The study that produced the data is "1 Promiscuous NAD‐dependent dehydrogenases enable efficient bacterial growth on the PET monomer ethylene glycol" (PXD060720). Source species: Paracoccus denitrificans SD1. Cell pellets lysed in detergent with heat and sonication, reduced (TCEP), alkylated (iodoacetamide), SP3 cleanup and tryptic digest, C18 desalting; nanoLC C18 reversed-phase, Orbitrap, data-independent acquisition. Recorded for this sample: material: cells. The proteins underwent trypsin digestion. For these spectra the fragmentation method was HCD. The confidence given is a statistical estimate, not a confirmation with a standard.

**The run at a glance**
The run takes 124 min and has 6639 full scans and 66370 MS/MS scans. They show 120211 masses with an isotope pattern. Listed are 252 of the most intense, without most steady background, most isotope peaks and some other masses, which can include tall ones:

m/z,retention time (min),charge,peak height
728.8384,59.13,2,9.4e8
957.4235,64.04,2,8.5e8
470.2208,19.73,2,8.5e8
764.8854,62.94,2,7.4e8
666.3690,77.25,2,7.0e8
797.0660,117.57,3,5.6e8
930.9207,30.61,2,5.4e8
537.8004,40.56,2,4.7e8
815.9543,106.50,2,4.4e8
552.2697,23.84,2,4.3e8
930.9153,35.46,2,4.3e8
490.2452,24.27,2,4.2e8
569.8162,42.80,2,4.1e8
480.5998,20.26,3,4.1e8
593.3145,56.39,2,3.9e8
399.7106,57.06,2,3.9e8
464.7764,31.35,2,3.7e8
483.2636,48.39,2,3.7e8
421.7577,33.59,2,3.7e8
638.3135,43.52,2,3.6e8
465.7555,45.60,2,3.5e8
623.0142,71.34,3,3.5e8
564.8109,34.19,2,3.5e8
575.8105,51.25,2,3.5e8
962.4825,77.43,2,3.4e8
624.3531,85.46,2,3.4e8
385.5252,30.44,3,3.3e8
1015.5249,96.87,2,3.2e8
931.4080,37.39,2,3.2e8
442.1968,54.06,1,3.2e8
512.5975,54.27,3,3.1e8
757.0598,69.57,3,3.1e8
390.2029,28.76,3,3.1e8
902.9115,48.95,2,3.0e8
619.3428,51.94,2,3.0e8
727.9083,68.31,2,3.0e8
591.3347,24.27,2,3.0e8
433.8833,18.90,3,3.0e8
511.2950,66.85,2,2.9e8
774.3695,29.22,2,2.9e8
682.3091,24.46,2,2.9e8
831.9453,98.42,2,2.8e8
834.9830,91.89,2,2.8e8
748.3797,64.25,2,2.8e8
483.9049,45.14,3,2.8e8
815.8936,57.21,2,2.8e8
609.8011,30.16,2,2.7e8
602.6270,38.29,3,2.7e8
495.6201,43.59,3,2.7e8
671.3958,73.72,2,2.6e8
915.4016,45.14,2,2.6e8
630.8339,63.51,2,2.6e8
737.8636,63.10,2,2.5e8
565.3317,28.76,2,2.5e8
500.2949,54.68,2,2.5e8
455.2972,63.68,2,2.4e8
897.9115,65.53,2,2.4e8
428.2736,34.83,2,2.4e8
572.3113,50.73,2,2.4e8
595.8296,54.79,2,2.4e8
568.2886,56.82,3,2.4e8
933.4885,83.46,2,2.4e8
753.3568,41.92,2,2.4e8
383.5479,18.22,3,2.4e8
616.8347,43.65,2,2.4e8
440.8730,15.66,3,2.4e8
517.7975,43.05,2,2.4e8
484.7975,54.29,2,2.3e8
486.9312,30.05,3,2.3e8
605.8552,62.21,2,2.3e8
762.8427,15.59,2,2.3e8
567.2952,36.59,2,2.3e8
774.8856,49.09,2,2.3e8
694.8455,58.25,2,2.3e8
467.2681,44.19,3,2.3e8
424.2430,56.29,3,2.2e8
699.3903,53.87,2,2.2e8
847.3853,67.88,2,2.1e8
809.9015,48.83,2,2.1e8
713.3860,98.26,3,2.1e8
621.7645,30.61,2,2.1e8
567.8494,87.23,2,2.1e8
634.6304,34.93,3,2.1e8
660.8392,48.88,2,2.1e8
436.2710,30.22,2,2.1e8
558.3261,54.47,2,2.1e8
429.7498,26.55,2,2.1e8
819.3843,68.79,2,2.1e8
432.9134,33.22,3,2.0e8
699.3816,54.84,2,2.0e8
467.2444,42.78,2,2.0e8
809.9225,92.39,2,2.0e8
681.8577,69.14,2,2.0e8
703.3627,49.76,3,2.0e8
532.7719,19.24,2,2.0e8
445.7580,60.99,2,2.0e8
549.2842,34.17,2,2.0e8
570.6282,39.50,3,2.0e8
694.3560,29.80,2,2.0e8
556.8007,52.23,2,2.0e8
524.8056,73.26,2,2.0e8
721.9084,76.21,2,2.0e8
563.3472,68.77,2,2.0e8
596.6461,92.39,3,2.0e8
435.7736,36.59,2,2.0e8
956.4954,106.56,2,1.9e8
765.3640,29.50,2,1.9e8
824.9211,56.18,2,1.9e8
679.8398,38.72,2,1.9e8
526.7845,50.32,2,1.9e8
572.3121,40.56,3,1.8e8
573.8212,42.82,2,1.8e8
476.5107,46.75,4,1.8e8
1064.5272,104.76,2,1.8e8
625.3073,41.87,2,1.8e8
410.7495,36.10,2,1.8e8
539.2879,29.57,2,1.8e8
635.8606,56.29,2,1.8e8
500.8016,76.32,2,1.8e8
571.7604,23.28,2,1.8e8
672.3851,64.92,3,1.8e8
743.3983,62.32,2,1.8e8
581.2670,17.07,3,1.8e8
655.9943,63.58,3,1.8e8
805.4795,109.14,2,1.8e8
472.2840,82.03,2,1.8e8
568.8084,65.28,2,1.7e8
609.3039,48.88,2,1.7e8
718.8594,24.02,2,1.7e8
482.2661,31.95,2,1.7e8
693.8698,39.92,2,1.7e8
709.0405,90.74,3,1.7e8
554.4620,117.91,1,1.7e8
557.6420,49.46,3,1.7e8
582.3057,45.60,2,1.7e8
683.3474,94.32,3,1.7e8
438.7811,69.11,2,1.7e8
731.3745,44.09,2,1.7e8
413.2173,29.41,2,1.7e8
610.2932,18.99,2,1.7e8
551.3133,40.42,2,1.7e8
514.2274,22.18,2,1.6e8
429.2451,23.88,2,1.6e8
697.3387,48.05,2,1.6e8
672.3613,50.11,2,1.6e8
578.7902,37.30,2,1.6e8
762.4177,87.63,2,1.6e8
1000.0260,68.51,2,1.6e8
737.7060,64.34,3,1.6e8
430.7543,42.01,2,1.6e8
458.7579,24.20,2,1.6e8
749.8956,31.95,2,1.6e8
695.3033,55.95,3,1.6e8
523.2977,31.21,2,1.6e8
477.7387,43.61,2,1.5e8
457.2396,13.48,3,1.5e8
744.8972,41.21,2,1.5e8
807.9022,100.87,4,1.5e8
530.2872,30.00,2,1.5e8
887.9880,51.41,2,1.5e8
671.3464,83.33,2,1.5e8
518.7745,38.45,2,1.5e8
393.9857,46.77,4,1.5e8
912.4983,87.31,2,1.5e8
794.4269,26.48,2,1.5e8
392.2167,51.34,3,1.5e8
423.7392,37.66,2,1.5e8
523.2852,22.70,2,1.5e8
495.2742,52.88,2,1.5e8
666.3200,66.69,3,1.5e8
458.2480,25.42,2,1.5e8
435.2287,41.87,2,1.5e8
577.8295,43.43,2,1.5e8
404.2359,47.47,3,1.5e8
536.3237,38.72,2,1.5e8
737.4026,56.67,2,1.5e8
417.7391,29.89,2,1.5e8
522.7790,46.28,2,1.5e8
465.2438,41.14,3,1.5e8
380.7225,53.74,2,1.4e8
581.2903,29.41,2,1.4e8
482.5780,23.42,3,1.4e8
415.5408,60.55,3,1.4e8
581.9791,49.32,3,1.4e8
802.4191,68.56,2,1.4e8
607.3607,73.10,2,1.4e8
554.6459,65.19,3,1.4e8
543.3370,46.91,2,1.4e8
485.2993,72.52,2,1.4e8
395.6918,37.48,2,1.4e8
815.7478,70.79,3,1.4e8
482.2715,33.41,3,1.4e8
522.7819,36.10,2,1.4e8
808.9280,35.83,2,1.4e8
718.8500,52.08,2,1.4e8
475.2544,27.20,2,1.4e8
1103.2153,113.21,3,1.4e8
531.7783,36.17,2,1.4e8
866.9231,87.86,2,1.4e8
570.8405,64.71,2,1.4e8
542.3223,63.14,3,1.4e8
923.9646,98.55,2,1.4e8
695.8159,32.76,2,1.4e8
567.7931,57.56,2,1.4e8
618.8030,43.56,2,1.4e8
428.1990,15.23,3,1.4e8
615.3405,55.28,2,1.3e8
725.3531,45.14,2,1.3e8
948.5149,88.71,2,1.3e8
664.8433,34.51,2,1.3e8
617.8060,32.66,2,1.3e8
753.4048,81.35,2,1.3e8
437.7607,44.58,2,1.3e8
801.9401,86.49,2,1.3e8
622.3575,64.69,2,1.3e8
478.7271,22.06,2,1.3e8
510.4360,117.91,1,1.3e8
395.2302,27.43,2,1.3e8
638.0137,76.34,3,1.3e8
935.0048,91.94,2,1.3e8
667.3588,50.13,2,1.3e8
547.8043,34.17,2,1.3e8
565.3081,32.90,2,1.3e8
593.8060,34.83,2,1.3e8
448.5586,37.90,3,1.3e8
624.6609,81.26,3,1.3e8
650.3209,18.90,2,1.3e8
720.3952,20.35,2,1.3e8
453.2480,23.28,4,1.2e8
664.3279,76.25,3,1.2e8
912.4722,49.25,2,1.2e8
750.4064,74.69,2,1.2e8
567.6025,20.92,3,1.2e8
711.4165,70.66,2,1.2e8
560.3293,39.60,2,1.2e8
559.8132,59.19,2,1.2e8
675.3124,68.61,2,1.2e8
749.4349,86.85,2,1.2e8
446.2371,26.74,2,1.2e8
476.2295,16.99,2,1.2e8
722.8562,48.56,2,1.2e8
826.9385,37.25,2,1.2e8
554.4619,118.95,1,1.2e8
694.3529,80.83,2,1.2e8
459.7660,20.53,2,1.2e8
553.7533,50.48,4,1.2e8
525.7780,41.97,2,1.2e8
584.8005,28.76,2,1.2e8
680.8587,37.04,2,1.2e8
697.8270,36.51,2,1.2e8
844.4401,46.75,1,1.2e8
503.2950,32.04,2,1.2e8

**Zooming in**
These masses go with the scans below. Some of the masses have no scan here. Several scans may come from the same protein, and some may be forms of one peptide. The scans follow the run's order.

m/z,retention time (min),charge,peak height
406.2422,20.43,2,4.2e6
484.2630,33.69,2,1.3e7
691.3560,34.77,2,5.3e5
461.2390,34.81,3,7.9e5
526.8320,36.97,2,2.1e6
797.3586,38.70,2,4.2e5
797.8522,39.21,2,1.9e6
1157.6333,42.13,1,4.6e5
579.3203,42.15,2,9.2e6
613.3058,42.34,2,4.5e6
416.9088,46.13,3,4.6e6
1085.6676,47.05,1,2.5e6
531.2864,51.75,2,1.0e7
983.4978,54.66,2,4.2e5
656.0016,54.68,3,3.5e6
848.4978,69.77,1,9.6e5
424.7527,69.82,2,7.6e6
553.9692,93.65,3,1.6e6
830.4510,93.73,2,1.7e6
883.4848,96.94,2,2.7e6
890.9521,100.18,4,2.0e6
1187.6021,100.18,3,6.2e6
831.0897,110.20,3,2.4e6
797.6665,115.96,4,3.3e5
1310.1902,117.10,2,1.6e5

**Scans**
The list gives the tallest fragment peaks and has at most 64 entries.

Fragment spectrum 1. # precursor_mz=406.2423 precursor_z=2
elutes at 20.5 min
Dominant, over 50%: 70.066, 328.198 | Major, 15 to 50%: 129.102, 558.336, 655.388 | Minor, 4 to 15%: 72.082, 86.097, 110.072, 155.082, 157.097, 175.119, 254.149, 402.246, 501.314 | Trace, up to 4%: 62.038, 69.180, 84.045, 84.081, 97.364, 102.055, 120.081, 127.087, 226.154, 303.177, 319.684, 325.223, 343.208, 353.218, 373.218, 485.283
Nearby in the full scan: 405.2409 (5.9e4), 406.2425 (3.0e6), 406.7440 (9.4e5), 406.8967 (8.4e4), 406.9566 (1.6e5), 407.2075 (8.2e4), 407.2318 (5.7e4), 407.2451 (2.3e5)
Identified fragments:
m/z 175.119: y1
m/z 303.177: y2
m/z 402.246: y3
m/z 501.314: y4
m/z 558.336: y5
m/z 655.388: y6
m/z 328.198: y6^2
m/z 157.097: b2
m/z 254.149: b3
m/z 319.684: y6-NH3^2
m/z 129.102: a2
m/z 226.154: a3
m/z 127.087: PG-CO internal
m/z 155.082: PG internal
m/z 353.218: VPGV internal
m/z 70.066: imm(P)
m/z 72.082: imm(V)
m/z 84.045: imm(Q-NH3)
Top candidate: GVPGVVQR, 0.99
Protein: Helicase HerA-like C-terminal domain-containing protein (Pden_1380, A1B1T7)

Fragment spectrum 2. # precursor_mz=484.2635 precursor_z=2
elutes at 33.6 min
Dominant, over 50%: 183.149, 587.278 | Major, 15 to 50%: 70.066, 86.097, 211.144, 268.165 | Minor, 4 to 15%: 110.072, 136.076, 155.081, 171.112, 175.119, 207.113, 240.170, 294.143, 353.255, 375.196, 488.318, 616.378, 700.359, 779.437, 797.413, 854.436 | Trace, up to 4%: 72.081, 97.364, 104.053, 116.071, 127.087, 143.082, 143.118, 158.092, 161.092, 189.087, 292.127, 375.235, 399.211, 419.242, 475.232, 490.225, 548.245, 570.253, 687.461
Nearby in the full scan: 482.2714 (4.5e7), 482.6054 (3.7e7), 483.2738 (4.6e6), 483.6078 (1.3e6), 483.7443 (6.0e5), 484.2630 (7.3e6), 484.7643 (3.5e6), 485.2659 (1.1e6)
Identified fragments:
m/z 175.119: y1
m/z 375.196: y3
m/z 490.225: y4
m/z 587.278: y5
m/z 294.143: y5^2
m/z 700.359: y6
m/z 797.413: y7
m/z 399.211: y7^2
m/z 854.436: y8
m/z 171.112: b2
m/z 268.165: b3
m/z 158.092: y1-NH3
m/z 570.253: y5-NH3
m/z 143.118: a2
m/z 240.170: a3
m/z 127.087: GP-CO internal
m/z 155.081: GP internal
m/z 183.149: PI-CO internal
m/z 211.144: PI internal
m/z 70.066: imm(P)
m/z 86.097: imm(L/I)
Top candidate: LGPIPDAER, 0.99
Protein: Helicase HerA-like C-terminal domain-containing protein (Pden_1380, A1B1T7)
Further peaks fit a co-eluting peptide: STYQILSR [z=2] - b2 189.087, y3 375.235, y4 488.318, y5 616.378, y6 779.437

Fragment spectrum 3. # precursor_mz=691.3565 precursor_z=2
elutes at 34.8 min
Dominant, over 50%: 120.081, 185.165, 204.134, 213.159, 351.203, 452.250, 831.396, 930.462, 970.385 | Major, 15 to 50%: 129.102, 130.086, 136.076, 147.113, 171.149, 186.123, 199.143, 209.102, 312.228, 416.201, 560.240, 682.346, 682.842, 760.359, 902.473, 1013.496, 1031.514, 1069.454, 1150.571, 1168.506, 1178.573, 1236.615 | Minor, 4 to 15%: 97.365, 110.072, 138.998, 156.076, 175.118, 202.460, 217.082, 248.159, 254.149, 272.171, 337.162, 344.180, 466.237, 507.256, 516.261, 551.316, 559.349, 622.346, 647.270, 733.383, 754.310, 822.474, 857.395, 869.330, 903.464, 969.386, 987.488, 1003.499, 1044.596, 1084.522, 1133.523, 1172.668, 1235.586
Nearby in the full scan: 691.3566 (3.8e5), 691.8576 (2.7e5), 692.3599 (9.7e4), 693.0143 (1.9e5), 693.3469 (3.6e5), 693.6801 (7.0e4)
Identified fragments:
m/z 147.113: y1
m/z 204.134: y2
m/z 351.203: y3
m/z 452.250: y4
m/z 551.316: y5
m/z 622.346: y6
m/z 822.474: y8
m/z 560.240: b5
m/z 647.270: b6
m/z 760.359: b7
m/z 831.396: b8
m/z 416.201: b8^2
m/z 930.462: b9
m/z 1031.514: b10
m/z 516.261: b10^2
m/z 1178.573: b11
m/z 1235.586: b12
m/z 129.102: y1-H2O
m/z 130.086: y1-NH3
m/z 186.123: y2-H2O
m/z 1013.496: b10-H2O
m/z 507.256: b10-H2O^2
m/z 902.473: a9
m/z 682.346: p-H2O^2
m/z 682.842: p-NH3^2
m/z 120.081: imm(F)
Top candidate: RSNSDSIAVTFGK, 0.99
Protein: Helicase HerA-like C-terminal domain-containing protein (Pden_1380, A1B1T7)

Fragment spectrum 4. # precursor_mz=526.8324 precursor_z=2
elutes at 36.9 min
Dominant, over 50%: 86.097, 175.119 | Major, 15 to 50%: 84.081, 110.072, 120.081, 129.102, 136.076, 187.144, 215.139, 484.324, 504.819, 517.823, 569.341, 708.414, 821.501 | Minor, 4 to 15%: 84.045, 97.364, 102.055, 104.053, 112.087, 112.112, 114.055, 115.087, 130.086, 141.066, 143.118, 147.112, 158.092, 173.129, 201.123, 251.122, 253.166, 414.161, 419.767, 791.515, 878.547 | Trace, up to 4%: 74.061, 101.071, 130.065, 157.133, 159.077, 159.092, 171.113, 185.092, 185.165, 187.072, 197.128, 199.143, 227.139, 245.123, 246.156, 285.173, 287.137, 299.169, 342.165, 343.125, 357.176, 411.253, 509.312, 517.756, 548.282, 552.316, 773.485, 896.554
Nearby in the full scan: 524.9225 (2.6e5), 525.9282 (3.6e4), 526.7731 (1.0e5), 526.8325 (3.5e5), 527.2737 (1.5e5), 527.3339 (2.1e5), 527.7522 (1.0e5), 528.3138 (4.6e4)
Identified fragments:
m/z 175.119: y1
m/z 569.341: y5
m/z 285.173: y5^2
m/z 419.767: y7^2
m/z 215.139: b2
m/z 484.324: b4
m/z 791.515: b7
m/z 878.547: b8
m/z 158.092: y1-NH3
m/z 245.123: y2-NH3
m/z 552.316: y5-NH3
m/z 708.414: y6-NH3
m/z 821.501: y7-NH3
m/z 411.253: y7-NH3^2
m/z 197.128: b2-H2O
m/z 74.061: a1
m/z 187.144: a2
m/z 517.823: p-H2O^2
m/z 173.129: LS-CO internal
m/z 201.123: LS internal
m/z 86.097: imm(L/I)
m/z 112.087: imm(R-NH3)
Top candidate: TLIRPPLSR, 0.95
Protein: Helicase HerA-like C-terminal domain-containing protein (Pden_1380, A1B1T7)

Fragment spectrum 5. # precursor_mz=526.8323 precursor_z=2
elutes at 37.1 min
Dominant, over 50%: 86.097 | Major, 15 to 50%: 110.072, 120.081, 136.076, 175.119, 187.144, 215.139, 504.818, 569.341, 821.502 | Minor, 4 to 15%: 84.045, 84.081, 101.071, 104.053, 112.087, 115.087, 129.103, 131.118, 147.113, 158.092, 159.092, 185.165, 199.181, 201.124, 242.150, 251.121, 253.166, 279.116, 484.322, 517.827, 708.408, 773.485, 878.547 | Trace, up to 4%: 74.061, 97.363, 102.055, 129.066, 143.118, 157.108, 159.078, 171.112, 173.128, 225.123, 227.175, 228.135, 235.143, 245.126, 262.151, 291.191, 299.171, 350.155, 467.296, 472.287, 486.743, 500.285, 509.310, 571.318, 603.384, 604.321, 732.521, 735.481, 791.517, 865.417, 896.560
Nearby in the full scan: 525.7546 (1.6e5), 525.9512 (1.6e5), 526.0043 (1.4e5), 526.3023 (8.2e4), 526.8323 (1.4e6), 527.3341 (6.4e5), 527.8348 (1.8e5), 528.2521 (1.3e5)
Same precursor as scan 4 and at about the same time. Recurring here: scan 4's b2, b4, b7, b8, y1 and y5.
Identified fragments:
m/z 175.119: y1
m/z 262.151: y2
m/z 472.287: y4
m/z 569.341: y5
m/z 215.139: b2
m/z 484.322: b4
m/z 291.191: b5^2
m/z 791.517: b7
m/z 878.547: b8
m/z 157.108: y1-H2O
m/z 158.092: y1-NH3
m/z 245.126: y2-NH3
m/z 228.135: y4-NH3^2
m/z 708.408: y6-NH3
m/z 821.502: y7-NH3
m/z 467.296: b4-NH3
m/z 74.061: a1
m/z 187.144: a2
m/z 517.827: p-H2O^2
m/z 173.128: LS-CO internal
m/z 199.181: LI-CO internal
m/z 201.124: LS internal
m/z 227.175: LI internal
m/z 86.097: imm(L/I)
m/z 112.087: imm(R-NH3)
Top candidate: TLIRPPLSR, 0.99
Protein: Helicase HerA-like C-terminal domain-containing protein (Pden_1380, A1B1T7)

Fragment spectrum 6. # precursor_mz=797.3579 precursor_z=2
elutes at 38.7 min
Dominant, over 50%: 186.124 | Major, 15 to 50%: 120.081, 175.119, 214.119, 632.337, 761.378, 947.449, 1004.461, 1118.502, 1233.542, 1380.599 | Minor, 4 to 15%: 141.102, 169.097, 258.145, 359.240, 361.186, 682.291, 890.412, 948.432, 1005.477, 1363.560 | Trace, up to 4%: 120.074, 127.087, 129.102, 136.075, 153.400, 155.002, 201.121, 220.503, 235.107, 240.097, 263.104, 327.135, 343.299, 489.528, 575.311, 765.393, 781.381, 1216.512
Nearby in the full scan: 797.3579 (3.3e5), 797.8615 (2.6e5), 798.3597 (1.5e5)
Identified fragments:
m/z 175.119: y1
m/z 359.240: y3
m/z 575.311: y5
m/z 632.337: y6
m/z 761.378: y7
m/z 890.412: y8
m/z 947.449: y9
m/z 1004.461: y10
m/z 1118.502: y11
m/z 1233.542: y12
m/z 1380.599: y13
m/z 214.119: b2
m/z 361.186: b3
m/z 1216.512: y12-NH3
m/z 1363.560: y13-NH3
m/z 682.291: y13-NH3^2
m/z 186.124: a2
m/z 235.107: FD-CO internal
m/z 263.104: FD internal
m/z 120.081: imm(F)
Top candidate: NVFDNGGEEGSEALR, 0.99
Protein: Glutamate--putrescine ligase (Pden_3702, A1B8C5)

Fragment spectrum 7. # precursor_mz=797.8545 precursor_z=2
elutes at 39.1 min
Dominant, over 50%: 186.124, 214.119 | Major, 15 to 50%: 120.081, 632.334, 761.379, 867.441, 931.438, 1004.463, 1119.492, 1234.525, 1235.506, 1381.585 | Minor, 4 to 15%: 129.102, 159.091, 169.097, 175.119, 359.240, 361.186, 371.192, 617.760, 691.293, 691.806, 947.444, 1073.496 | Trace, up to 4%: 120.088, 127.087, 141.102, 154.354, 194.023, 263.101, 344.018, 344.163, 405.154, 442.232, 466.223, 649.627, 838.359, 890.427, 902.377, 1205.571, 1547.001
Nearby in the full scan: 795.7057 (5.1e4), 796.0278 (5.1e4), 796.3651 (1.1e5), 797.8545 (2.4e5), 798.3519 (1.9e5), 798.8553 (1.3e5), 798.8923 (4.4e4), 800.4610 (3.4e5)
Against scan 6, this peptide measures about 0.99 Da heavier. Recurring here: scan 6's b3, y1, y3, y6, y7, y8, y9 and y10. Moved by the same mass: that scan's y11 to 1119.492, y12 to 1234.525, y13 to 1381.585.
Identified fragments:
m/z 175.119: y1
m/z 359.240: y3
m/z 632.334: y6
m/z 761.379: y7
m/z 890.427: y8
m/z 947.444: y9
m/z 1004.463: y10
m/z 1119.492: y11
m/z 1234.525: y12
m/z 617.760: y12^2
m/z 1381.585: y13
m/z 691.293: y13^2
m/z 214.119: b2
m/z 361.186: b3
m/z 344.163: b3-NH3
m/z 186.124: a2
m/z 263.101: FD internal
m/z 120.081: imm(F)
Top candidate: NVFDN[Deamidated]GGEEGSEALR, 0.99
Protein: Glutamate--putrescine ligase (Pden_3702, A1B8C5)

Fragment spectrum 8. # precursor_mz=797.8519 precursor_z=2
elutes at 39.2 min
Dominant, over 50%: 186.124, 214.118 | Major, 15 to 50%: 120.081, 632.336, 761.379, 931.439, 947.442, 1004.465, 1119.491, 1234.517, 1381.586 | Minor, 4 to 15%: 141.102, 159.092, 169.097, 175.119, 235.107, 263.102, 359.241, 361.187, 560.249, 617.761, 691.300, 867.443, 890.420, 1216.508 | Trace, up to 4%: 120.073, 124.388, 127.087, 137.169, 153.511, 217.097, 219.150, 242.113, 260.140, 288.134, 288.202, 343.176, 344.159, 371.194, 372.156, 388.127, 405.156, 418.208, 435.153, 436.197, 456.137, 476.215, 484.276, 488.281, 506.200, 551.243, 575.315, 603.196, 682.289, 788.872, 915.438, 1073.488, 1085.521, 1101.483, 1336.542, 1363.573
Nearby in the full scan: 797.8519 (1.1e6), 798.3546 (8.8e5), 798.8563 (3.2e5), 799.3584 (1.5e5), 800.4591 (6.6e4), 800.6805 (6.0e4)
The same precursor as scan 7 and at about the same time. Shared peaks include that scan's y8, y9, y10, y11, y12, y12^2, y13 and y13^2.
Identified fragments:
m/z 175.119: y1
m/z 288.202: y2
m/z 359.241: y3
m/z 488.281: y4
m/z 575.315: y5
m/z 632.336: y6
m/z 761.379: y7
m/z 890.420: y8
m/z 947.442: y9
m/z 1004.465: y10
m/z 1119.491: y11
m/z 560.249: y11^2
m/z 1234.517: y12
m/z 617.761: y12^2
m/z 1381.586: y13
m/z 691.300: y13^2
m/z 214.118: b2
m/z 361.187: b3
m/z 476.215: b4
m/z 1101.483: y11-H2O
m/z 551.243: y11-H2O^2
m/z 1216.508: y12-H2O
m/z 1363.573: y13-H2O
m/z 682.289: y13-H2O^2
m/z 343.176: b3-H2O
m/z 344.159: b3-NH3
m/z 186.124: a2
m/z 235.107: FD-CO internal
m/z 263.102: FD internal
m/z 435.153: FDN[Deamidated]G internal
m/z 120.081: imm(F)
Top candidate: NVFDN[Deamidated]GGEEGSEALR, 0.99
Protein: Glutamate--putrescine ligase (Pden_3702, A1B8C5)

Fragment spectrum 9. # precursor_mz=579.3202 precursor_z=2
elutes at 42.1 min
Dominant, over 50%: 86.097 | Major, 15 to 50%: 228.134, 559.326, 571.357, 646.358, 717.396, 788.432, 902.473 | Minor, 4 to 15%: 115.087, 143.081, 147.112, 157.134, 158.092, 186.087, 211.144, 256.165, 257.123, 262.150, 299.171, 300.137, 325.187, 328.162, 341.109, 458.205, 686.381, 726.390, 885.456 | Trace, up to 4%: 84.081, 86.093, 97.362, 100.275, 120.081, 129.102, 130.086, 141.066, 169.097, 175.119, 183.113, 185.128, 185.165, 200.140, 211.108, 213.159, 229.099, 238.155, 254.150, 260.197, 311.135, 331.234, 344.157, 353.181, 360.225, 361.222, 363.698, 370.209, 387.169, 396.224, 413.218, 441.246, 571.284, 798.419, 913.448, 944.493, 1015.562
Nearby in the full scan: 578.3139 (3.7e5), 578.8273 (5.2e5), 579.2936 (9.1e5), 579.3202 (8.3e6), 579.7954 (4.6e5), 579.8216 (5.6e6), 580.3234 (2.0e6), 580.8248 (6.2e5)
Identified fragments:
m/z 147.112: y1
m/z 260.197: y2
m/z 331.234: y3
m/z 559.326: y5
m/z 646.358: y6
m/z 717.396: y7
m/z 788.432: y8
m/z 902.473: y9
m/z 1015.562: y10
m/z 143.081: b2
m/z 256.165: b3
m/z 370.209: b4
m/z 441.246: b5
m/z 129.102: y1-H2O
m/z 130.086: y1-NH3
m/z 885.456: y9-NH3
m/z 238.155: b3-H2O
m/z 353.181: b4-NH3
m/z 115.087: a2
m/z 157.134: AI-CO internal
m/z 158.092: NA-CO internal
m/z 185.128: AI internal
m/z 186.087: NA internal
m/z 200.140: IN-CO internal
m/z 228.134: IN internal
m/z 229.099: PM internal
m/z 257.123: NAA internal
m/z 299.171: AIN internal
m/z 300.137: PMA internal
m/z 344.157: NAAS internal
m/z 387.169: ASPM internal
m/z 413.218: PMAL internal
m/z 84.081: imm(K-NH3)
m/z 86.097: imm(L/I)
Top candidate: AAINAASPMALK, 0.99
Protein: Helicase HerA-like C-terminal domain-containing protein (Pden_1380, A1B1T7)

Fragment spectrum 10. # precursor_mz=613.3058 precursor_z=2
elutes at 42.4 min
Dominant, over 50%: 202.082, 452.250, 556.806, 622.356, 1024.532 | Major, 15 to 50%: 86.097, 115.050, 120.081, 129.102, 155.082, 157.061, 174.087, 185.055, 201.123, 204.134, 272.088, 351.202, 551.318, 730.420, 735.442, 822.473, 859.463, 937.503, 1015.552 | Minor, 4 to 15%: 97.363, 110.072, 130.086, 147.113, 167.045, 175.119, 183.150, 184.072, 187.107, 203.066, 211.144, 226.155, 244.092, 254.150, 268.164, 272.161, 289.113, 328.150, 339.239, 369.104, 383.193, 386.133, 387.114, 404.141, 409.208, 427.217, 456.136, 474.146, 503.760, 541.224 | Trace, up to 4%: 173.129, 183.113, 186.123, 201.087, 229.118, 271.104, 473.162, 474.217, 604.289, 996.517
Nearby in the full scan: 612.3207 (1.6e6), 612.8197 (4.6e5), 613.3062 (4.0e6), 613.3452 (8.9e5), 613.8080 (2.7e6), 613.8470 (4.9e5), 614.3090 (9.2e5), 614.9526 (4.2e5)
Relative to scan 3, the neutral mass is about 156.10 Da lighter. The peaks in common include scan 3's y1, y2, y3, y4, y5, y6 and y8. Moved by the same mass: that scan's b5 to 404.141 (b4 here).
Identified fragments:
m/z 147.113: y1
m/z 204.134: y2
m/z 351.202: y3
m/z 452.250: y4
m/z 551.318: y5
m/z 622.356: y6
m/z 735.442: y7
m/z 822.473: y8
m/z 937.503: y9
m/z 1024.532: y10
m/z 202.082: b2
m/z 289.113: b3
m/z 404.141: b4
m/z 129.102: y1-H2O
m/z 130.086: y1-NH3
m/z 186.123: y2-H2O
m/z 187.107: y2-NH3
m/z 503.760: y10-H2O^2
m/z 184.072: b2-H2O
m/z 185.055: b2-NH3
m/z 271.104: b3-H2O
m/z 272.088: b3-NH3
m/z 386.133: b4-H2O
m/z 387.114: b4-NH3
m/z 473.162: b5-H2O
m/z 474.146: b5-NH3
m/z 174.087: a2
m/z 173.129: SI-CO internal
m/z 183.113: SI-H2O internal
m/z 201.123: SI internal
m/z 203.066: SD internal
m/z 254.150: SIA-H2O internal
m/z 272.161: SIA internal
m/z 86.097: imm(L/I)
m/z 120.081: imm(F)
Top candidate: SNSDSIAVTFGK, 0.99
Protein: Helicase HerA-like C-terminal domain-containing protein (Pden_1380, A1B1T7)
Further peaks fit a co-eluting peptide: LPGVENATVAVR [z=2] - y1 175.119, b2 211.144, b3 268.164, y7 730.420, y8 859.463, y10 1015.552

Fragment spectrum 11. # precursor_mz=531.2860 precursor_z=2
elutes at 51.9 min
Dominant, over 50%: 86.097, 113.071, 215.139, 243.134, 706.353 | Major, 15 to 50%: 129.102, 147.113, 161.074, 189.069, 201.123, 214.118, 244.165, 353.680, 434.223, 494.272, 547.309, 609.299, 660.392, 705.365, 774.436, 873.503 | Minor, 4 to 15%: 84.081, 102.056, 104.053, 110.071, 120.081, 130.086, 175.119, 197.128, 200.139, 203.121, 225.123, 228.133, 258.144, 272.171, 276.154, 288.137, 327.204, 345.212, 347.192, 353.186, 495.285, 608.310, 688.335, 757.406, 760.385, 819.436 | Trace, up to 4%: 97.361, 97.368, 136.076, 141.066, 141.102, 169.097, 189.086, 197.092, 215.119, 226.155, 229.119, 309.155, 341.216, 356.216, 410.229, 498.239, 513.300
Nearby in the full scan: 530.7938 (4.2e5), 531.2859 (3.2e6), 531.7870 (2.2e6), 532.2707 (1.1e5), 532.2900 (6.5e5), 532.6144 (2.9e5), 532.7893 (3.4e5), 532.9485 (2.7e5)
Identified fragments:
m/z 147.113: y1
m/z 276.154: y2
m/z 347.192: y3
m/z 434.223: y4
m/z 547.309: y5
m/z 660.392: y6
m/z 774.436: y7
m/z 873.503: y8
m/z 189.069: b2
m/z 288.137: b3
m/z 129.102: y1-H2O
m/z 130.086: y1-NH3
m/z 258.144: y2-H2O
m/z 757.406: y7-NH3
m/z 498.239: b5-NH3
m/z 161.074: a2
m/z 200.139: NI-CO internal
m/z 201.123: LS internal
m/z 214.118: VN internal
m/z 228.133: NI internal
m/z 327.204: VNI internal
m/z 341.216: NIL internal
m/z 84.081: imm(K-NH3)
m/z 86.097: imm(L/I)
m/z 102.056: imm(E)
m/z 104.053: imm(M)
Top candidate: GMVNILSAEK, 0.99
Protein: Helicase HerA-like C-terminal domain-containing protein (Pden_1380, A1B1T7)

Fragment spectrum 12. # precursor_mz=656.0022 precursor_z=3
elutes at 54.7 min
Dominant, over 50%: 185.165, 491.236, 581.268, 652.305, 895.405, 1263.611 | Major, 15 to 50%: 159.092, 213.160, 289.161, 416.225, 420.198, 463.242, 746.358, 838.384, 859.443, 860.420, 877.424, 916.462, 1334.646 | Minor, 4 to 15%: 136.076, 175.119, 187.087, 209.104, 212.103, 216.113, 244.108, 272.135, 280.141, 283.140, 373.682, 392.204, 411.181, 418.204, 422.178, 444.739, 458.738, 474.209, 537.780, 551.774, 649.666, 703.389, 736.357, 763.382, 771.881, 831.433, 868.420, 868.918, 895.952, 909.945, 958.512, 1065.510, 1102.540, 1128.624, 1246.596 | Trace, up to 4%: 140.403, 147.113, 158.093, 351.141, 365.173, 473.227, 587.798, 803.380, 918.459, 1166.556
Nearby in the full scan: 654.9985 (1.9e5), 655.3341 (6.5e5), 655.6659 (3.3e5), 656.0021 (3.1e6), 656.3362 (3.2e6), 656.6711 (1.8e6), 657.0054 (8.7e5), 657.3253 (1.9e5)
Identified fragments:
m/z 175.119: y1
m/z 289.161: y2
m/z 418.204: y3
m/z 581.268: y4
m/z 652.305: y5
m/z 838.384: y6
m/z 895.405: y7
m/z 1065.510: y9
m/z 1166.556: y10
m/z 1263.611: y11
m/z 1334.646: y12
m/z 736.357: y13^2
m/z 771.881: y14^2
m/z 877.424: y16^2
m/z 213.160: b2
m/z 703.389: b7
m/z 958.512: b10
m/z 1128.624: b12
m/z 158.093: y1-NH3
m/z 272.135: y2-NH3
m/z 411.181: y6-NH3^2
m/z 868.420: y16-H2O^2
m/z 868.918: y16-NH3^2
m/z 185.165: a2
m/z 209.104: AH internal
m/z 212.103: PN internal
m/z 216.113: GW-CO internal
m/z 244.108: GW internal
m/z 280.141: AHA internal
m/z 283.140: PNA internal
m/z 420.198: PNAH internal
m/z 491.236: PNAHA internal
m/z 136.076: imm(Y)
m/z 159.092: imm(W)
Top candidate: LVPNAHAPTGIGWAYENR, 0.99
Protein: Glutamate--putrescine ligase (Pden_3702, A1B8C5)

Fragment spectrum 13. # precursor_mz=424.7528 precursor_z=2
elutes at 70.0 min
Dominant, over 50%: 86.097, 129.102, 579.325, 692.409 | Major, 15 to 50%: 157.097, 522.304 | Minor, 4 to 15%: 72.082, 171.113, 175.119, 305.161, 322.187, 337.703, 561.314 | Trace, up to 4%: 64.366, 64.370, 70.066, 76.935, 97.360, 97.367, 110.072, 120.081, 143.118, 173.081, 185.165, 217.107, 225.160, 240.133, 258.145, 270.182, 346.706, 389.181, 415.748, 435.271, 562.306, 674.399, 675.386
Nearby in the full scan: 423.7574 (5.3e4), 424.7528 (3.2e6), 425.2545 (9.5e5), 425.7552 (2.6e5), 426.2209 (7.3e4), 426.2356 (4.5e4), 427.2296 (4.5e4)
Identified fragments:
m/z 175.119: y1
m/z 322.187: y2
m/z 435.271: y3
m/z 522.304: y4
m/z 579.325: y5
m/z 692.409: y6
m/z 346.706: y6^2
m/z 157.097: b2
m/z 270.182: b3
m/z 305.161: y2-NH3
m/z 561.314: y5-H2O
m/z 675.386: y6-NH3
m/z 337.703: y6-H2O^2
m/z 129.102: a2
m/z 415.748: p-H2O^2
m/z 143.118: LG-CO internal
m/z 171.113: LG internal
m/z 240.133: LGS-H2O internal
m/z 258.145: LGS internal
m/z 72.082: imm(V)
m/z 86.097: imm(L/I)
m/z 120.081: imm(F)
Top candidate: GVLGSLFR, 0.99
Protein: Helicase HerA-like C-terminal domain-containing protein (Pden_1380, A1B1T7)

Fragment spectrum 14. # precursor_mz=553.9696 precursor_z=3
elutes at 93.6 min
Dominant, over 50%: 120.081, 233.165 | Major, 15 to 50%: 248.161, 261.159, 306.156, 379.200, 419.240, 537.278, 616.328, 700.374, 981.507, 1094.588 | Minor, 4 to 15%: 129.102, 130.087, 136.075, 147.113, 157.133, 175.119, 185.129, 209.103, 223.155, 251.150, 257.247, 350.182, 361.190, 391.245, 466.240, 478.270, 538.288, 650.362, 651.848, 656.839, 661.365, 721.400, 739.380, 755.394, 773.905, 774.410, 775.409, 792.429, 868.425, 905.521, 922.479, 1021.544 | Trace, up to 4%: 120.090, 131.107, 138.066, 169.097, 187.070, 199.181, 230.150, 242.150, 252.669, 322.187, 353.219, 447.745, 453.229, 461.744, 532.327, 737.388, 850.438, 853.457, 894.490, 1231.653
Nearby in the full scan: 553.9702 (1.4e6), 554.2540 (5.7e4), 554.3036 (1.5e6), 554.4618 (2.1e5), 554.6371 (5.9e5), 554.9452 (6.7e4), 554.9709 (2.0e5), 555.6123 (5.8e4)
Identified fragments:
m/z 147.113: y1
m/z 248.161: y2
m/z 379.200: y3
m/z 478.270: y4
m/z 739.380: y6
m/z 868.425: y7
m/z 981.507: y8
m/z 1094.588: y9
m/z 1231.653: y10
m/z 616.328: y10^2
m/z 651.848: y11^2
m/z 700.374: y12^2
m/z 773.905: y13^2
m/z 261.159: b2
m/z 129.102: y1-H2O
m/z 130.087: y1-NH3
m/z 230.150: y2-H2O
m/z 361.190: y3-H2O
m/z 233.165: a2
m/z 169.097: PA internal
m/z 209.103: AH internal
m/z 223.155: HL-CO internal
m/z 251.150: HL internal
m/z 306.156: PAH internal
m/z 322.187: AHL internal
m/z 419.240: PAHL internal
m/z 532.327: PAHLI internal
m/z 661.365: PAHLIE internal
m/z 120.081: imm(F)
m/z 774.410: y13^2 13C
Top candidate: IFPAHLIENFVMTK, 0.99
Protein: Glutamate--putrescine ligase (Pden_3702, A1B8C5)
Further peaks fit a co-eluting peptide: EGVLQVELAALAYQR [z=3] - y1 175.119, b2 187.070, y3 466.240, y4 537.278, y5 650.362, y6 721.400, b7 755.394, y8 905.521

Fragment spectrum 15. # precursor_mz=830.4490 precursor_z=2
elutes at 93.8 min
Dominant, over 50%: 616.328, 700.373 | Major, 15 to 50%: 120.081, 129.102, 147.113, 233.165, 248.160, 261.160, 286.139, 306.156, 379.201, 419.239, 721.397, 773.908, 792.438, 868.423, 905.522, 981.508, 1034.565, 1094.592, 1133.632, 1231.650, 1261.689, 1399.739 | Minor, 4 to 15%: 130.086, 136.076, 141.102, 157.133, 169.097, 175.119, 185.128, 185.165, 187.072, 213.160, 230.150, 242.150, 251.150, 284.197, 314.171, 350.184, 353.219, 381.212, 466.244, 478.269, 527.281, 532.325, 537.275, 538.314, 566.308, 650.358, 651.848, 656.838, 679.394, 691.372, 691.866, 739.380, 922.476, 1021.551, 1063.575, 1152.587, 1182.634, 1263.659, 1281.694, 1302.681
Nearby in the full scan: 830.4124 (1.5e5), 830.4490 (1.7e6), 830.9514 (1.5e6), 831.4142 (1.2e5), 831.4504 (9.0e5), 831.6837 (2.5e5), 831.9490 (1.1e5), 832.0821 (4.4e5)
Same neutral mass as scan 14, in a different charge state and at about the same time. Recurring here: that scan's y7, y8, y9, y10, y10^2, y11^2, y12^2 and y13^2.
Identified fragments:
m/z 147.113: y1
m/z 248.160: y2
m/z 379.201: y3
m/z 478.269: y4
m/z 739.380: y6
m/z 868.423: y7
m/z 981.508: y8
m/z 1094.592: y9
m/z 1231.650: y10
m/z 616.328: y10^2
m/z 1302.681: y11
m/z 651.848: y11^2
m/z 1399.739: y12
m/z 700.373: y12^2
m/z 773.908: y13^2
m/z 261.160: b2
m/z 566.308: b5
m/z 679.394: b6
m/z 1182.634: b10
m/z 1281.694: b11
m/z 129.102: y1-H2O
m/z 130.086: y1-NH3
m/z 230.150: y2-H2O
m/z 691.372: y12-H2O^2
m/z 691.866: y12-NH3^2
m/z 233.165: a2
m/z 538.314: a5
m/z 141.102: PA-CO internal
m/z 169.097: PA internal
m/z 251.150: HL internal
m/z 306.156: PAH internal
m/z 419.239: PAHL internal
m/z 532.325: PAHLI internal
m/z 120.081: imm(F)
Top candidate: IFPAHLIENFVMTK, 0.99
Protein: Glutamate--putrescine ligase (Pden_3702, A1B8C5)
Further peaks fit a co-eluting peptide: EGVLQVELAALAYQR [z=2] - y1 175.119, b2 187.072, b3 286.139, y3 466.244, b5 527.281, y4 537.275, y5 650.358, y6 721.397, y7 792.438, y8 905.522, y9 1034.565, y10 1133.632, y11 1261.689

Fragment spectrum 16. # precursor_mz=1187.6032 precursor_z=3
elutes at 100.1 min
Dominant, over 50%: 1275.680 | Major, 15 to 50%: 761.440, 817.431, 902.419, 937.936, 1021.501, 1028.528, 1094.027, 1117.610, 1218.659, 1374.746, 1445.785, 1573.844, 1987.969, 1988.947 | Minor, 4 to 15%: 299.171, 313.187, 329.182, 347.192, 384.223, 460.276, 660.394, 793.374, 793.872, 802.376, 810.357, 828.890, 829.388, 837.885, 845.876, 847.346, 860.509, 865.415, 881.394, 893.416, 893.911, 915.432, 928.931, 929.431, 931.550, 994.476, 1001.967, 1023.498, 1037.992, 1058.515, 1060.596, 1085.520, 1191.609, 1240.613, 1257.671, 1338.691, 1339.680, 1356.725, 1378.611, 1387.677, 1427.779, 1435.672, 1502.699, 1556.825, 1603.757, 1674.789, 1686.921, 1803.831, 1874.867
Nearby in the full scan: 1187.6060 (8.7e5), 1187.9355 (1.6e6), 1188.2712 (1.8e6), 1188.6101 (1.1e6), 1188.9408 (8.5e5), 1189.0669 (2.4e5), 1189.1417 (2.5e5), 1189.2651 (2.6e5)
Identified fragments:
m/z 347.192: y3
m/z 460.276: y4
m/z 660.394: y6
m/z 761.440: y7
m/z 860.509: y8
m/z 931.550: y9
m/z 1060.596: y10
m/z 1117.610: y11
m/z 1218.659: y12
m/z 1275.680: y13
m/z 1374.746: y14
m/z 1445.785: y15
m/z 1573.844: y16
m/z 1686.921: y17
m/z 384.223: b4
m/z 817.431: b7
m/z 1028.528: b9
m/z 1240.613: b11
m/z 1387.677: b12
m/z 1502.699: b13
m/z 1603.757: b14
m/z 802.376: b14^2
m/z 1674.789: b15
m/z 1803.831: b16
m/z 902.419: b16^2
m/z 1874.867: b17
m/z 937.936: b17^2
m/z 1987.969: b18
m/z 994.476: b18^2
m/z 1058.515: b19^2
m/z 1094.027: b20^2
m/z 329.182: y3-H2O
m/z 1257.671: y13-H2O
m/z 1356.725: y14-H2O
m/z 1427.779: y15-H2O
m/z 1556.825: y16-NH3
m/z 793.374: b14-H2O^2
m/z 793.872: b14-NH3^2
m/z 828.890: b15-H2O^2
m/z 829.388: b15-NH3^2
m/z 893.416: b16-H2O^2
m/z 893.911: b16-NH3^2
m/z 928.931: b17-H2O^2
m/z 929.431: b17-NH3^2
m/z 1085.520: b20-NH3^2
m/z 299.171: QAV internal
m/z 313.187: AIQ internal
Top candidate: LAAQNYRPNPDFDTAEAIQAVGTGEAVTSLLEAK, 0.98
Protein: Helicase HerA-like C-terminal domain-containing protein (Pden_1380, A1B1T7)

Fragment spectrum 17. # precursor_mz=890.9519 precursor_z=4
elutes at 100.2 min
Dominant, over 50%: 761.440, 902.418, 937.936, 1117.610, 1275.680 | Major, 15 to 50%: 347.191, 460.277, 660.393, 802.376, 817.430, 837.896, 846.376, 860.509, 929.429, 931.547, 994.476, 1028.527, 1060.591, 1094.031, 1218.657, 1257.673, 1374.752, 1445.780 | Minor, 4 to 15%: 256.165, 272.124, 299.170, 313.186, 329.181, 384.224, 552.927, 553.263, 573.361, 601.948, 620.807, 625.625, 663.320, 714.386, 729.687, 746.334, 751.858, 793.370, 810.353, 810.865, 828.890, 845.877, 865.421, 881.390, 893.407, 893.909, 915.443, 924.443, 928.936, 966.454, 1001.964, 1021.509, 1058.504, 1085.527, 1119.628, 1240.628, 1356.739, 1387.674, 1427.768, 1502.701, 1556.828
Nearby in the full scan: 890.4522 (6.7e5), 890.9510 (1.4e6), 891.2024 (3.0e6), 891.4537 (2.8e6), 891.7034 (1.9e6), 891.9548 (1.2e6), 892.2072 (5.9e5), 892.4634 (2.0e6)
Same neutral mass as scan 16, at another charge and at about the same time. Recurring here: scan 16's y8, y9, y10, y11, y12, y13, y14 and y15.
Identified fragments:
m/z 347.191: y3
m/z 460.277: y4
m/z 573.361: y5
m/z 660.393: y6
m/z 761.440: y7
m/z 860.509: y8
m/z 931.547: y9
m/z 1060.591: y10
m/z 1117.610: y11
m/z 1218.657: y12
m/z 1275.680: y13
m/z 1374.752: y14
m/z 1445.780: y15
m/z 256.165: b3
m/z 384.224: b4
m/z 817.430: b7
m/z 1028.527: b9
m/z 620.807: b11^2
m/z 1387.674: b12
m/z 1502.701: b13
m/z 751.858: b13^2
m/z 802.376: b14^2
m/z 837.896: b15^2
m/z 902.418: b16^2
m/z 937.936: b17^2
m/z 994.476: b18^2
m/z 1058.504: b19^2
m/z 1094.031: b20^2
m/z 329.181: y3-H2O
m/z 1257.673: y13-H2O
m/z 1356.739: y14-H2O
m/z 1427.768: y15-H2O
m/z 714.386: y15-H2O^2
m/z 1556.828: y16-NH3
m/z 793.370: b14-H2O^2
m/z 828.890: b15-H2O^2
m/z 893.407: b16-H2O^2
m/z 893.909: b16-NH3^2
m/z 928.936: b17-H2O^2
m/z 929.429: b17-NH3^2
m/z 272.124: AEA internal
m/z 299.170: QAV internal
m/z 313.186: AIQ internal
Top candidate: LAAQNYRPNPDFDTAEAIQAVGTGEAVTSLLEAK, 0.99
Protein: Helicase HerA-like C-terminal domain-containing protein (Pden_1380, A1B1T7)

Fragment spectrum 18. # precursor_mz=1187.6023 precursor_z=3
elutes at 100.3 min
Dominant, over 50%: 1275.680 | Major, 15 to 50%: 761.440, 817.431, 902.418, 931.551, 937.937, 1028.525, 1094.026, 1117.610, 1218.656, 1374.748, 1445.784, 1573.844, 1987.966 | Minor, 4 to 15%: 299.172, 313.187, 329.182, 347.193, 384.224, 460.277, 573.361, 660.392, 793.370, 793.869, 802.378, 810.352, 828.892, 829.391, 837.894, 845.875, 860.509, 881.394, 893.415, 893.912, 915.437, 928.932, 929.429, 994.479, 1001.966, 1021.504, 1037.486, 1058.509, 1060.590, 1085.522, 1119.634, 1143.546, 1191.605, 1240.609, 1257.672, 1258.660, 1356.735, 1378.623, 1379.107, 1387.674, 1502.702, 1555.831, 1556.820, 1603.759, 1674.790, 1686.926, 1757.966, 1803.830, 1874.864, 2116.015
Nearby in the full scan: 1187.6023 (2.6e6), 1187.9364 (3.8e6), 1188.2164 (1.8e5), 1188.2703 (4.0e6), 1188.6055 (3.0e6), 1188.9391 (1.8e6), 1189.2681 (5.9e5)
The same precursor as scan 16 and at about the same time. Recurring here: scan 16's y10, y11, y12, y13, y14, y15, y16 and y17.
Identified fragments:
m/z 347.193: y3
m/z 460.277: y4
m/z 573.361: y5
m/z 660.392: y6
m/z 761.440: y7
m/z 860.509: y8
m/z 931.551: y9
m/z 1060.590: y10
m/z 1117.610: y11
m/z 1218.656: y12
m/z 1275.680: y13
m/z 1374.748: y14
m/z 1445.784: y15
m/z 1573.844: y16
m/z 1686.926: y17
m/z 1757.966: y18
m/z 384.224: b4
m/z 817.431: b7
m/z 1028.525: b9
m/z 1240.609: b11
m/z 1387.674: b12
m/z 1502.702: b13
m/z 1603.759: b14
m/z 802.378: b14^2
m/z 1674.790: b15
m/z 837.894: b15^2
m/z 1803.830: b16
m/z 902.418: b16^2
m/z 1874.864: b17
m/z 937.937: b17^2
m/z 1987.966: b18
m/z 994.479: b18^2
m/z 2116.015: b19
m/z 1058.509: b19^2
m/z 1094.026: b20^2
m/z 329.182: y3-H2O
m/z 1257.672: y13-H2O
m/z 1258.660: y13-NH3
m/z 1356.735: y14-H2O
m/z 1555.831: y16-H2O
m/z 1556.820: y16-NH3
m/z 793.370: b14-H2O^2
m/z 793.869: b14-NH3^2
m/z 828.892: b15-H2O^2
m/z 829.391: b15-NH3^2
m/z 893.415: b16-H2O^2
m/z 893.912: b16-NH3^2
m/z 928.932: b17-H2O^2
m/z 929.429: b17-NH3^2
m/z 1085.522: b20-NH3^2
m/z 299.172: QAV internal
m/z 313.187: AIQ internal
Top candidate: LAAQNYRPNPDFDTAEAIQAVGTGEAVTSLLEAK, 0.98
Protein: Helicase HerA-like C-terminal domain-containing protein (Pden_1380, A1B1T7)

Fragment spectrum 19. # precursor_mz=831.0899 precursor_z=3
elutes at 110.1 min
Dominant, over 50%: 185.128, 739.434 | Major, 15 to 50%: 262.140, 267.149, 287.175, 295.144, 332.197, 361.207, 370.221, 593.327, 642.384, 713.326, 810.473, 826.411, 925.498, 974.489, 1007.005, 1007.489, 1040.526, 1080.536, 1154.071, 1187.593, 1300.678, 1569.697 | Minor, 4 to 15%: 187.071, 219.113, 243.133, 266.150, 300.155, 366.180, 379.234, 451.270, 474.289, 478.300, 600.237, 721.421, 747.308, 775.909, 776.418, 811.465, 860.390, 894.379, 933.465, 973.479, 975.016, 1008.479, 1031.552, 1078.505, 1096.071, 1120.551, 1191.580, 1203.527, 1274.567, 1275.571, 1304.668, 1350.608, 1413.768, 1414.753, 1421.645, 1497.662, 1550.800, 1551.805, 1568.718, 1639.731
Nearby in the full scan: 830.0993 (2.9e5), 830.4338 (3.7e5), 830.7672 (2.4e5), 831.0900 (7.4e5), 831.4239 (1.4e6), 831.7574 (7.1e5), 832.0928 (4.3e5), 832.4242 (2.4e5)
Identified fragments:
m/z 262.140: y2
m/z 361.207: y3
m/z 474.289: y4
m/z 642.384: y6
m/z 739.434: y7
m/z 370.221: y7^2
m/z 810.473: y8
m/z 925.498: y9
m/z 1040.526: y10
m/z 1187.593: y11
m/z 1300.678: y12
m/z 1413.768: y13
m/z 775.909: y14^2
m/z 933.465: y17^2
m/z 1007.005: y18^2
m/z 1080.536: y19^2
m/z 1154.071: y20^2
m/z 185.128: b2
m/z 332.197: b3
m/z 1078.505: b9
m/z 1191.580: b10
m/z 1304.668: b11
m/z 721.421: y7-H2O
m/z 187.071: DA internal
m/z 219.113: AF internal
m/z 266.150: APP internal
m/z 267.149: FF-CO internal
m/z 295.144: FF internal
m/z 366.180: AFF internal
m/z 379.234: PPAL internal
m/z 478.300: PPALV internal
m/z 593.327: PPALVD internal
m/z 776.418: y14^2 13C
Top candidate: IAFFFDEAHLLFDDAPPALVDK, 0.99
Protein: Helicase HerA-like C-terminal domain-containing protein (Pden_1380, A1B1T7)

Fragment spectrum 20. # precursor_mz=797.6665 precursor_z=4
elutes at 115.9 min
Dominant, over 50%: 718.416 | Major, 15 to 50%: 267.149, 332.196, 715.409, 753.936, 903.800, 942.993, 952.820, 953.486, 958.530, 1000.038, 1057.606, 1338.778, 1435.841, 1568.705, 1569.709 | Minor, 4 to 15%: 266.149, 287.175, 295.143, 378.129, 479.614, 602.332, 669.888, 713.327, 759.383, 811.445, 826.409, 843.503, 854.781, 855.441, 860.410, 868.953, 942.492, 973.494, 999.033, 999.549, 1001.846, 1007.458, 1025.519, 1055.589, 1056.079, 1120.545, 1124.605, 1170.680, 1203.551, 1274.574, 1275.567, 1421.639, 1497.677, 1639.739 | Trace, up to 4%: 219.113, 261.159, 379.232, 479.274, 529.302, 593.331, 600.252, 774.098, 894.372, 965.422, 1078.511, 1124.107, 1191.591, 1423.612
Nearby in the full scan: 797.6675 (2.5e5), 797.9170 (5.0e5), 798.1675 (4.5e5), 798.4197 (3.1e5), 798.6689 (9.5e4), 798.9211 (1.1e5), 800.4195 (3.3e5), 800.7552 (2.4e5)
Relative to scan 19, the neutral mass is about 696.39 Da heavier. The peaks in common include scan 19's b3, b9 and b10. Moved by the same mass: that scan's y2 to 958.530 (y8 here), y3 to 1057.606 (y9 here), y4 to 1170.680 (y10 here), y6 to 1338.778 (y12 here), y7 to 1435.841 (y13 here).
Identified fragments:
m/z 602.332: y5
m/z 715.409: y6
m/z 843.503: y7
m/z 958.530: y8
m/z 1057.606: y9
m/z 529.302: y9^2
m/z 1170.680: y10
m/z 1338.778: y12
m/z 669.888: y12^2
m/z 1435.841: y13
m/z 718.416: y13^2
m/z 753.936: y14^2
m/z 811.445: y15^2
m/z 868.953: y16^2
m/z 942.492: y17^2
m/z 999.033: y18^2
m/z 1055.589: y19^2
m/z 1124.107: y20^2
m/z 854.781: y23^3
m/z 903.800: y24^3
m/z 952.820: y25^3
m/z 1001.846: y26^3
m/z 1025.519: y27^3
m/z 332.196: b3
m/z 479.274: b4
m/z 1078.511: b9
m/z 1191.591: b10
m/z 219.113: AF internal
m/z 261.159: LF internal
m/z 266.149: APP internal
m/z 267.149: FF-CO internal
m/z 295.143: FF internal
m/z 378.129: FDD internal
m/z 379.232: PPAL internal
m/z 593.331: PPALVD internal
m/z 942.993: y17^2 13C
m/z 1124.605: y20^2 13C
Top candidate: IAFFFDEAHLLFDDAPPALVDKIEQVAR, 0.99
Protein: Helicase HerA-like C-terminal domain-containing protein (Pden_1380, A1B1T7)

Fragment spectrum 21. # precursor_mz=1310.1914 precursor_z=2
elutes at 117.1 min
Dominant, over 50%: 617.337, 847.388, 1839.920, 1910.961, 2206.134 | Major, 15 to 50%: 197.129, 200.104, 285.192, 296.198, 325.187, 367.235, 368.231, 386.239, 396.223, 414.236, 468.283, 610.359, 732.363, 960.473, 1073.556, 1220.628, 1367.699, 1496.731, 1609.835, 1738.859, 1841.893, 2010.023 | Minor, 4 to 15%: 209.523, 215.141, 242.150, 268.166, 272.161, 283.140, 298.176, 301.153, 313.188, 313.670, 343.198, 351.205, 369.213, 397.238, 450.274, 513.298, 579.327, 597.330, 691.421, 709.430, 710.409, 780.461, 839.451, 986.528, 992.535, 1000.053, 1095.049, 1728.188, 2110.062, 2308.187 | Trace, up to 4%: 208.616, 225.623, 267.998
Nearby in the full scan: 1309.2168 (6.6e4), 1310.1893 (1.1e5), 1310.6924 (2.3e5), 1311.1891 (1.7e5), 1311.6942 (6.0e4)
Identified fragments:
m/z 617.337: y6
m/z 732.363: y7
m/z 847.388: y8
m/z 960.473: y9
m/z 1073.556: y10
m/z 1220.628: y11
m/z 1367.699: y12
m/z 1496.731: y13
m/z 1609.835: y14
m/z 1738.859: y15
m/z 1839.920: y16
m/z 1910.961: y17
m/z 2010.023: y18
m/z 2206.134: y20
m/z 200.104: b3
m/z 313.188: b4
m/z 414.236: b5
m/z 610.359: b7
m/z 709.430: b8
m/z 780.461: b9
m/z 1095.049: y20-NH3^2
m/z 396.223: b5-H2O
m/z 691.421: b8-H2O
m/z 992.535: b11-H2O
m/z 285.192: a4
m/z 386.239: a5
m/z 197.129: PV internal
m/z 215.141: LT internal
m/z 242.150: QL internal
m/z 272.161: GLT internal
m/z 296.198: PVV internal
m/z 298.176: TPV internal
m/z 343.198: AGLT internal
m/z 367.235: PVVA internal
m/z 369.213: GLTP internal
m/z 468.283: PVVAT internal
m/z 597.330: PVVATE internal
Top candidate: AAGLTPVVATELEFFLIDDSGGQLR, 0.99
Protein: Glutamate--putrescine ligase (Pden_3702, A1B8C5)

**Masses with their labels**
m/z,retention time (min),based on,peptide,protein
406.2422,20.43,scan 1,GVPGVVQR,Helicase HerA-like C-terminal domain-containing protein (A1B1T7)
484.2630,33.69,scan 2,LGPIPDAER,Helicase HerA-like C-terminal domain-containing protein (A1B1T7)
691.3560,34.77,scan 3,RSNSDSIAVTFGK,Helicase HerA-like C-terminal domain-containing protein (A1B1T7)
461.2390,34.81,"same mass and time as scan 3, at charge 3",RSNSDSIAVTFGK,Helicase HerA-like C-terminal domain-containing protein (A1B1T7)
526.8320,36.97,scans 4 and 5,TLIRPPLSR,Helicase HerA-like C-terminal domain-containing protein (A1B1T7)
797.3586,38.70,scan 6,NVFDNGGEEGSEALR,Glutamate--putrescine ligase (A1B8C5)
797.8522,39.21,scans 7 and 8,NVFDN[Deamidated]GGEEGSEALR,Glutamate--putrescine ligase (A1B8C5)
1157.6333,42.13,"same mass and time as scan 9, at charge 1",AAINAASPMALK,Helicase HerA-like C-terminal domain-containing protein (A1B1T7)
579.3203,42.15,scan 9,AAINAASPMALK,Helicase HerA-like C-terminal domain-containing protein (A1B1T7)
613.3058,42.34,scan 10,SNSDSIAVTFGK,Helicase HerA-like C-terminal domain-containing protein (A1B1T7)
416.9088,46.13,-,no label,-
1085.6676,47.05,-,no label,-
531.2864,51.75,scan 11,GMVNILSAEK,Helicase HerA-like C-terminal domain-containing protein (A1B1T7)
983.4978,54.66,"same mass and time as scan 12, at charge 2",LVPNAHAPTGIGWAYENR,Glutamate--putrescine ligase (A1B8C5)
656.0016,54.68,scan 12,LVPNAHAPTGIGWAYENR,Glutamate--putrescine ligase (A1B8C5)
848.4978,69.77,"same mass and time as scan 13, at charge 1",GVLGSLFR,Helicase HerA-like C-terminal domain-containing protein (A1B1T7)
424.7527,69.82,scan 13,GVLGSLFR,Helicase HerA-like C-terminal domain-containing protein (A1B1T7)
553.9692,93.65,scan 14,IFPAHLIENFVMTK,Glutamate--putrescine ligase (A1B8C5)
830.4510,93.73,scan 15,IFPAHLIENFVMTK,Glutamate--putrescine ligase (A1B8C5)
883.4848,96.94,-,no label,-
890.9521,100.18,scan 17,LAAQNYRPNPDFDTAEAIQAVGTGEAVTSLLEAK,Helicase HerA-like C-terminal domain-containing protein (A1B1T7)
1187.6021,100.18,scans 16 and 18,LAAQNYRPNPDFDTAEAIQAVGTGEAVTSLLEAK,Helicase HerA-like C-terminal domain-containing protein (A1B1T7)
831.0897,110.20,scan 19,IAFFFDEAHLLFDDAPPALVDK,Helicase HerA-like C-terminal domain-containing protein (A1B1T7)
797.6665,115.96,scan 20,IAFFFDEAHLLFDDAPPALVDKIEQVAR,Helicase HerA-like C-terminal domain-containing protein (A1B1T7)
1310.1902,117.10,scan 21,AAGLTPVVATELEFFLIDDSGGQLR,Glutamate--putrescine ligase (A1B8C5)

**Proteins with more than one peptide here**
- Scans 1, 2, 3, 4, 5, 9, 10, 11, 13, 16, 17, 18, 19 and 20: 11 peptides of Helicase HerA-like C-terminal domain-containing protein (Pden_1380, A1B1T7). These scans cover residues 231-240, 274-301, 349-420, 486-498 and 515-522 of its 524 residues.
- Scans 6, 7, 8, 12, 14, 15 and 21: 4 peptides of Glutamate--putrescine ligase (Pden_3702, A1B8C5). These scans cover residues 123-147, 265-279, 306-323 and 407-420 of its 443 residues.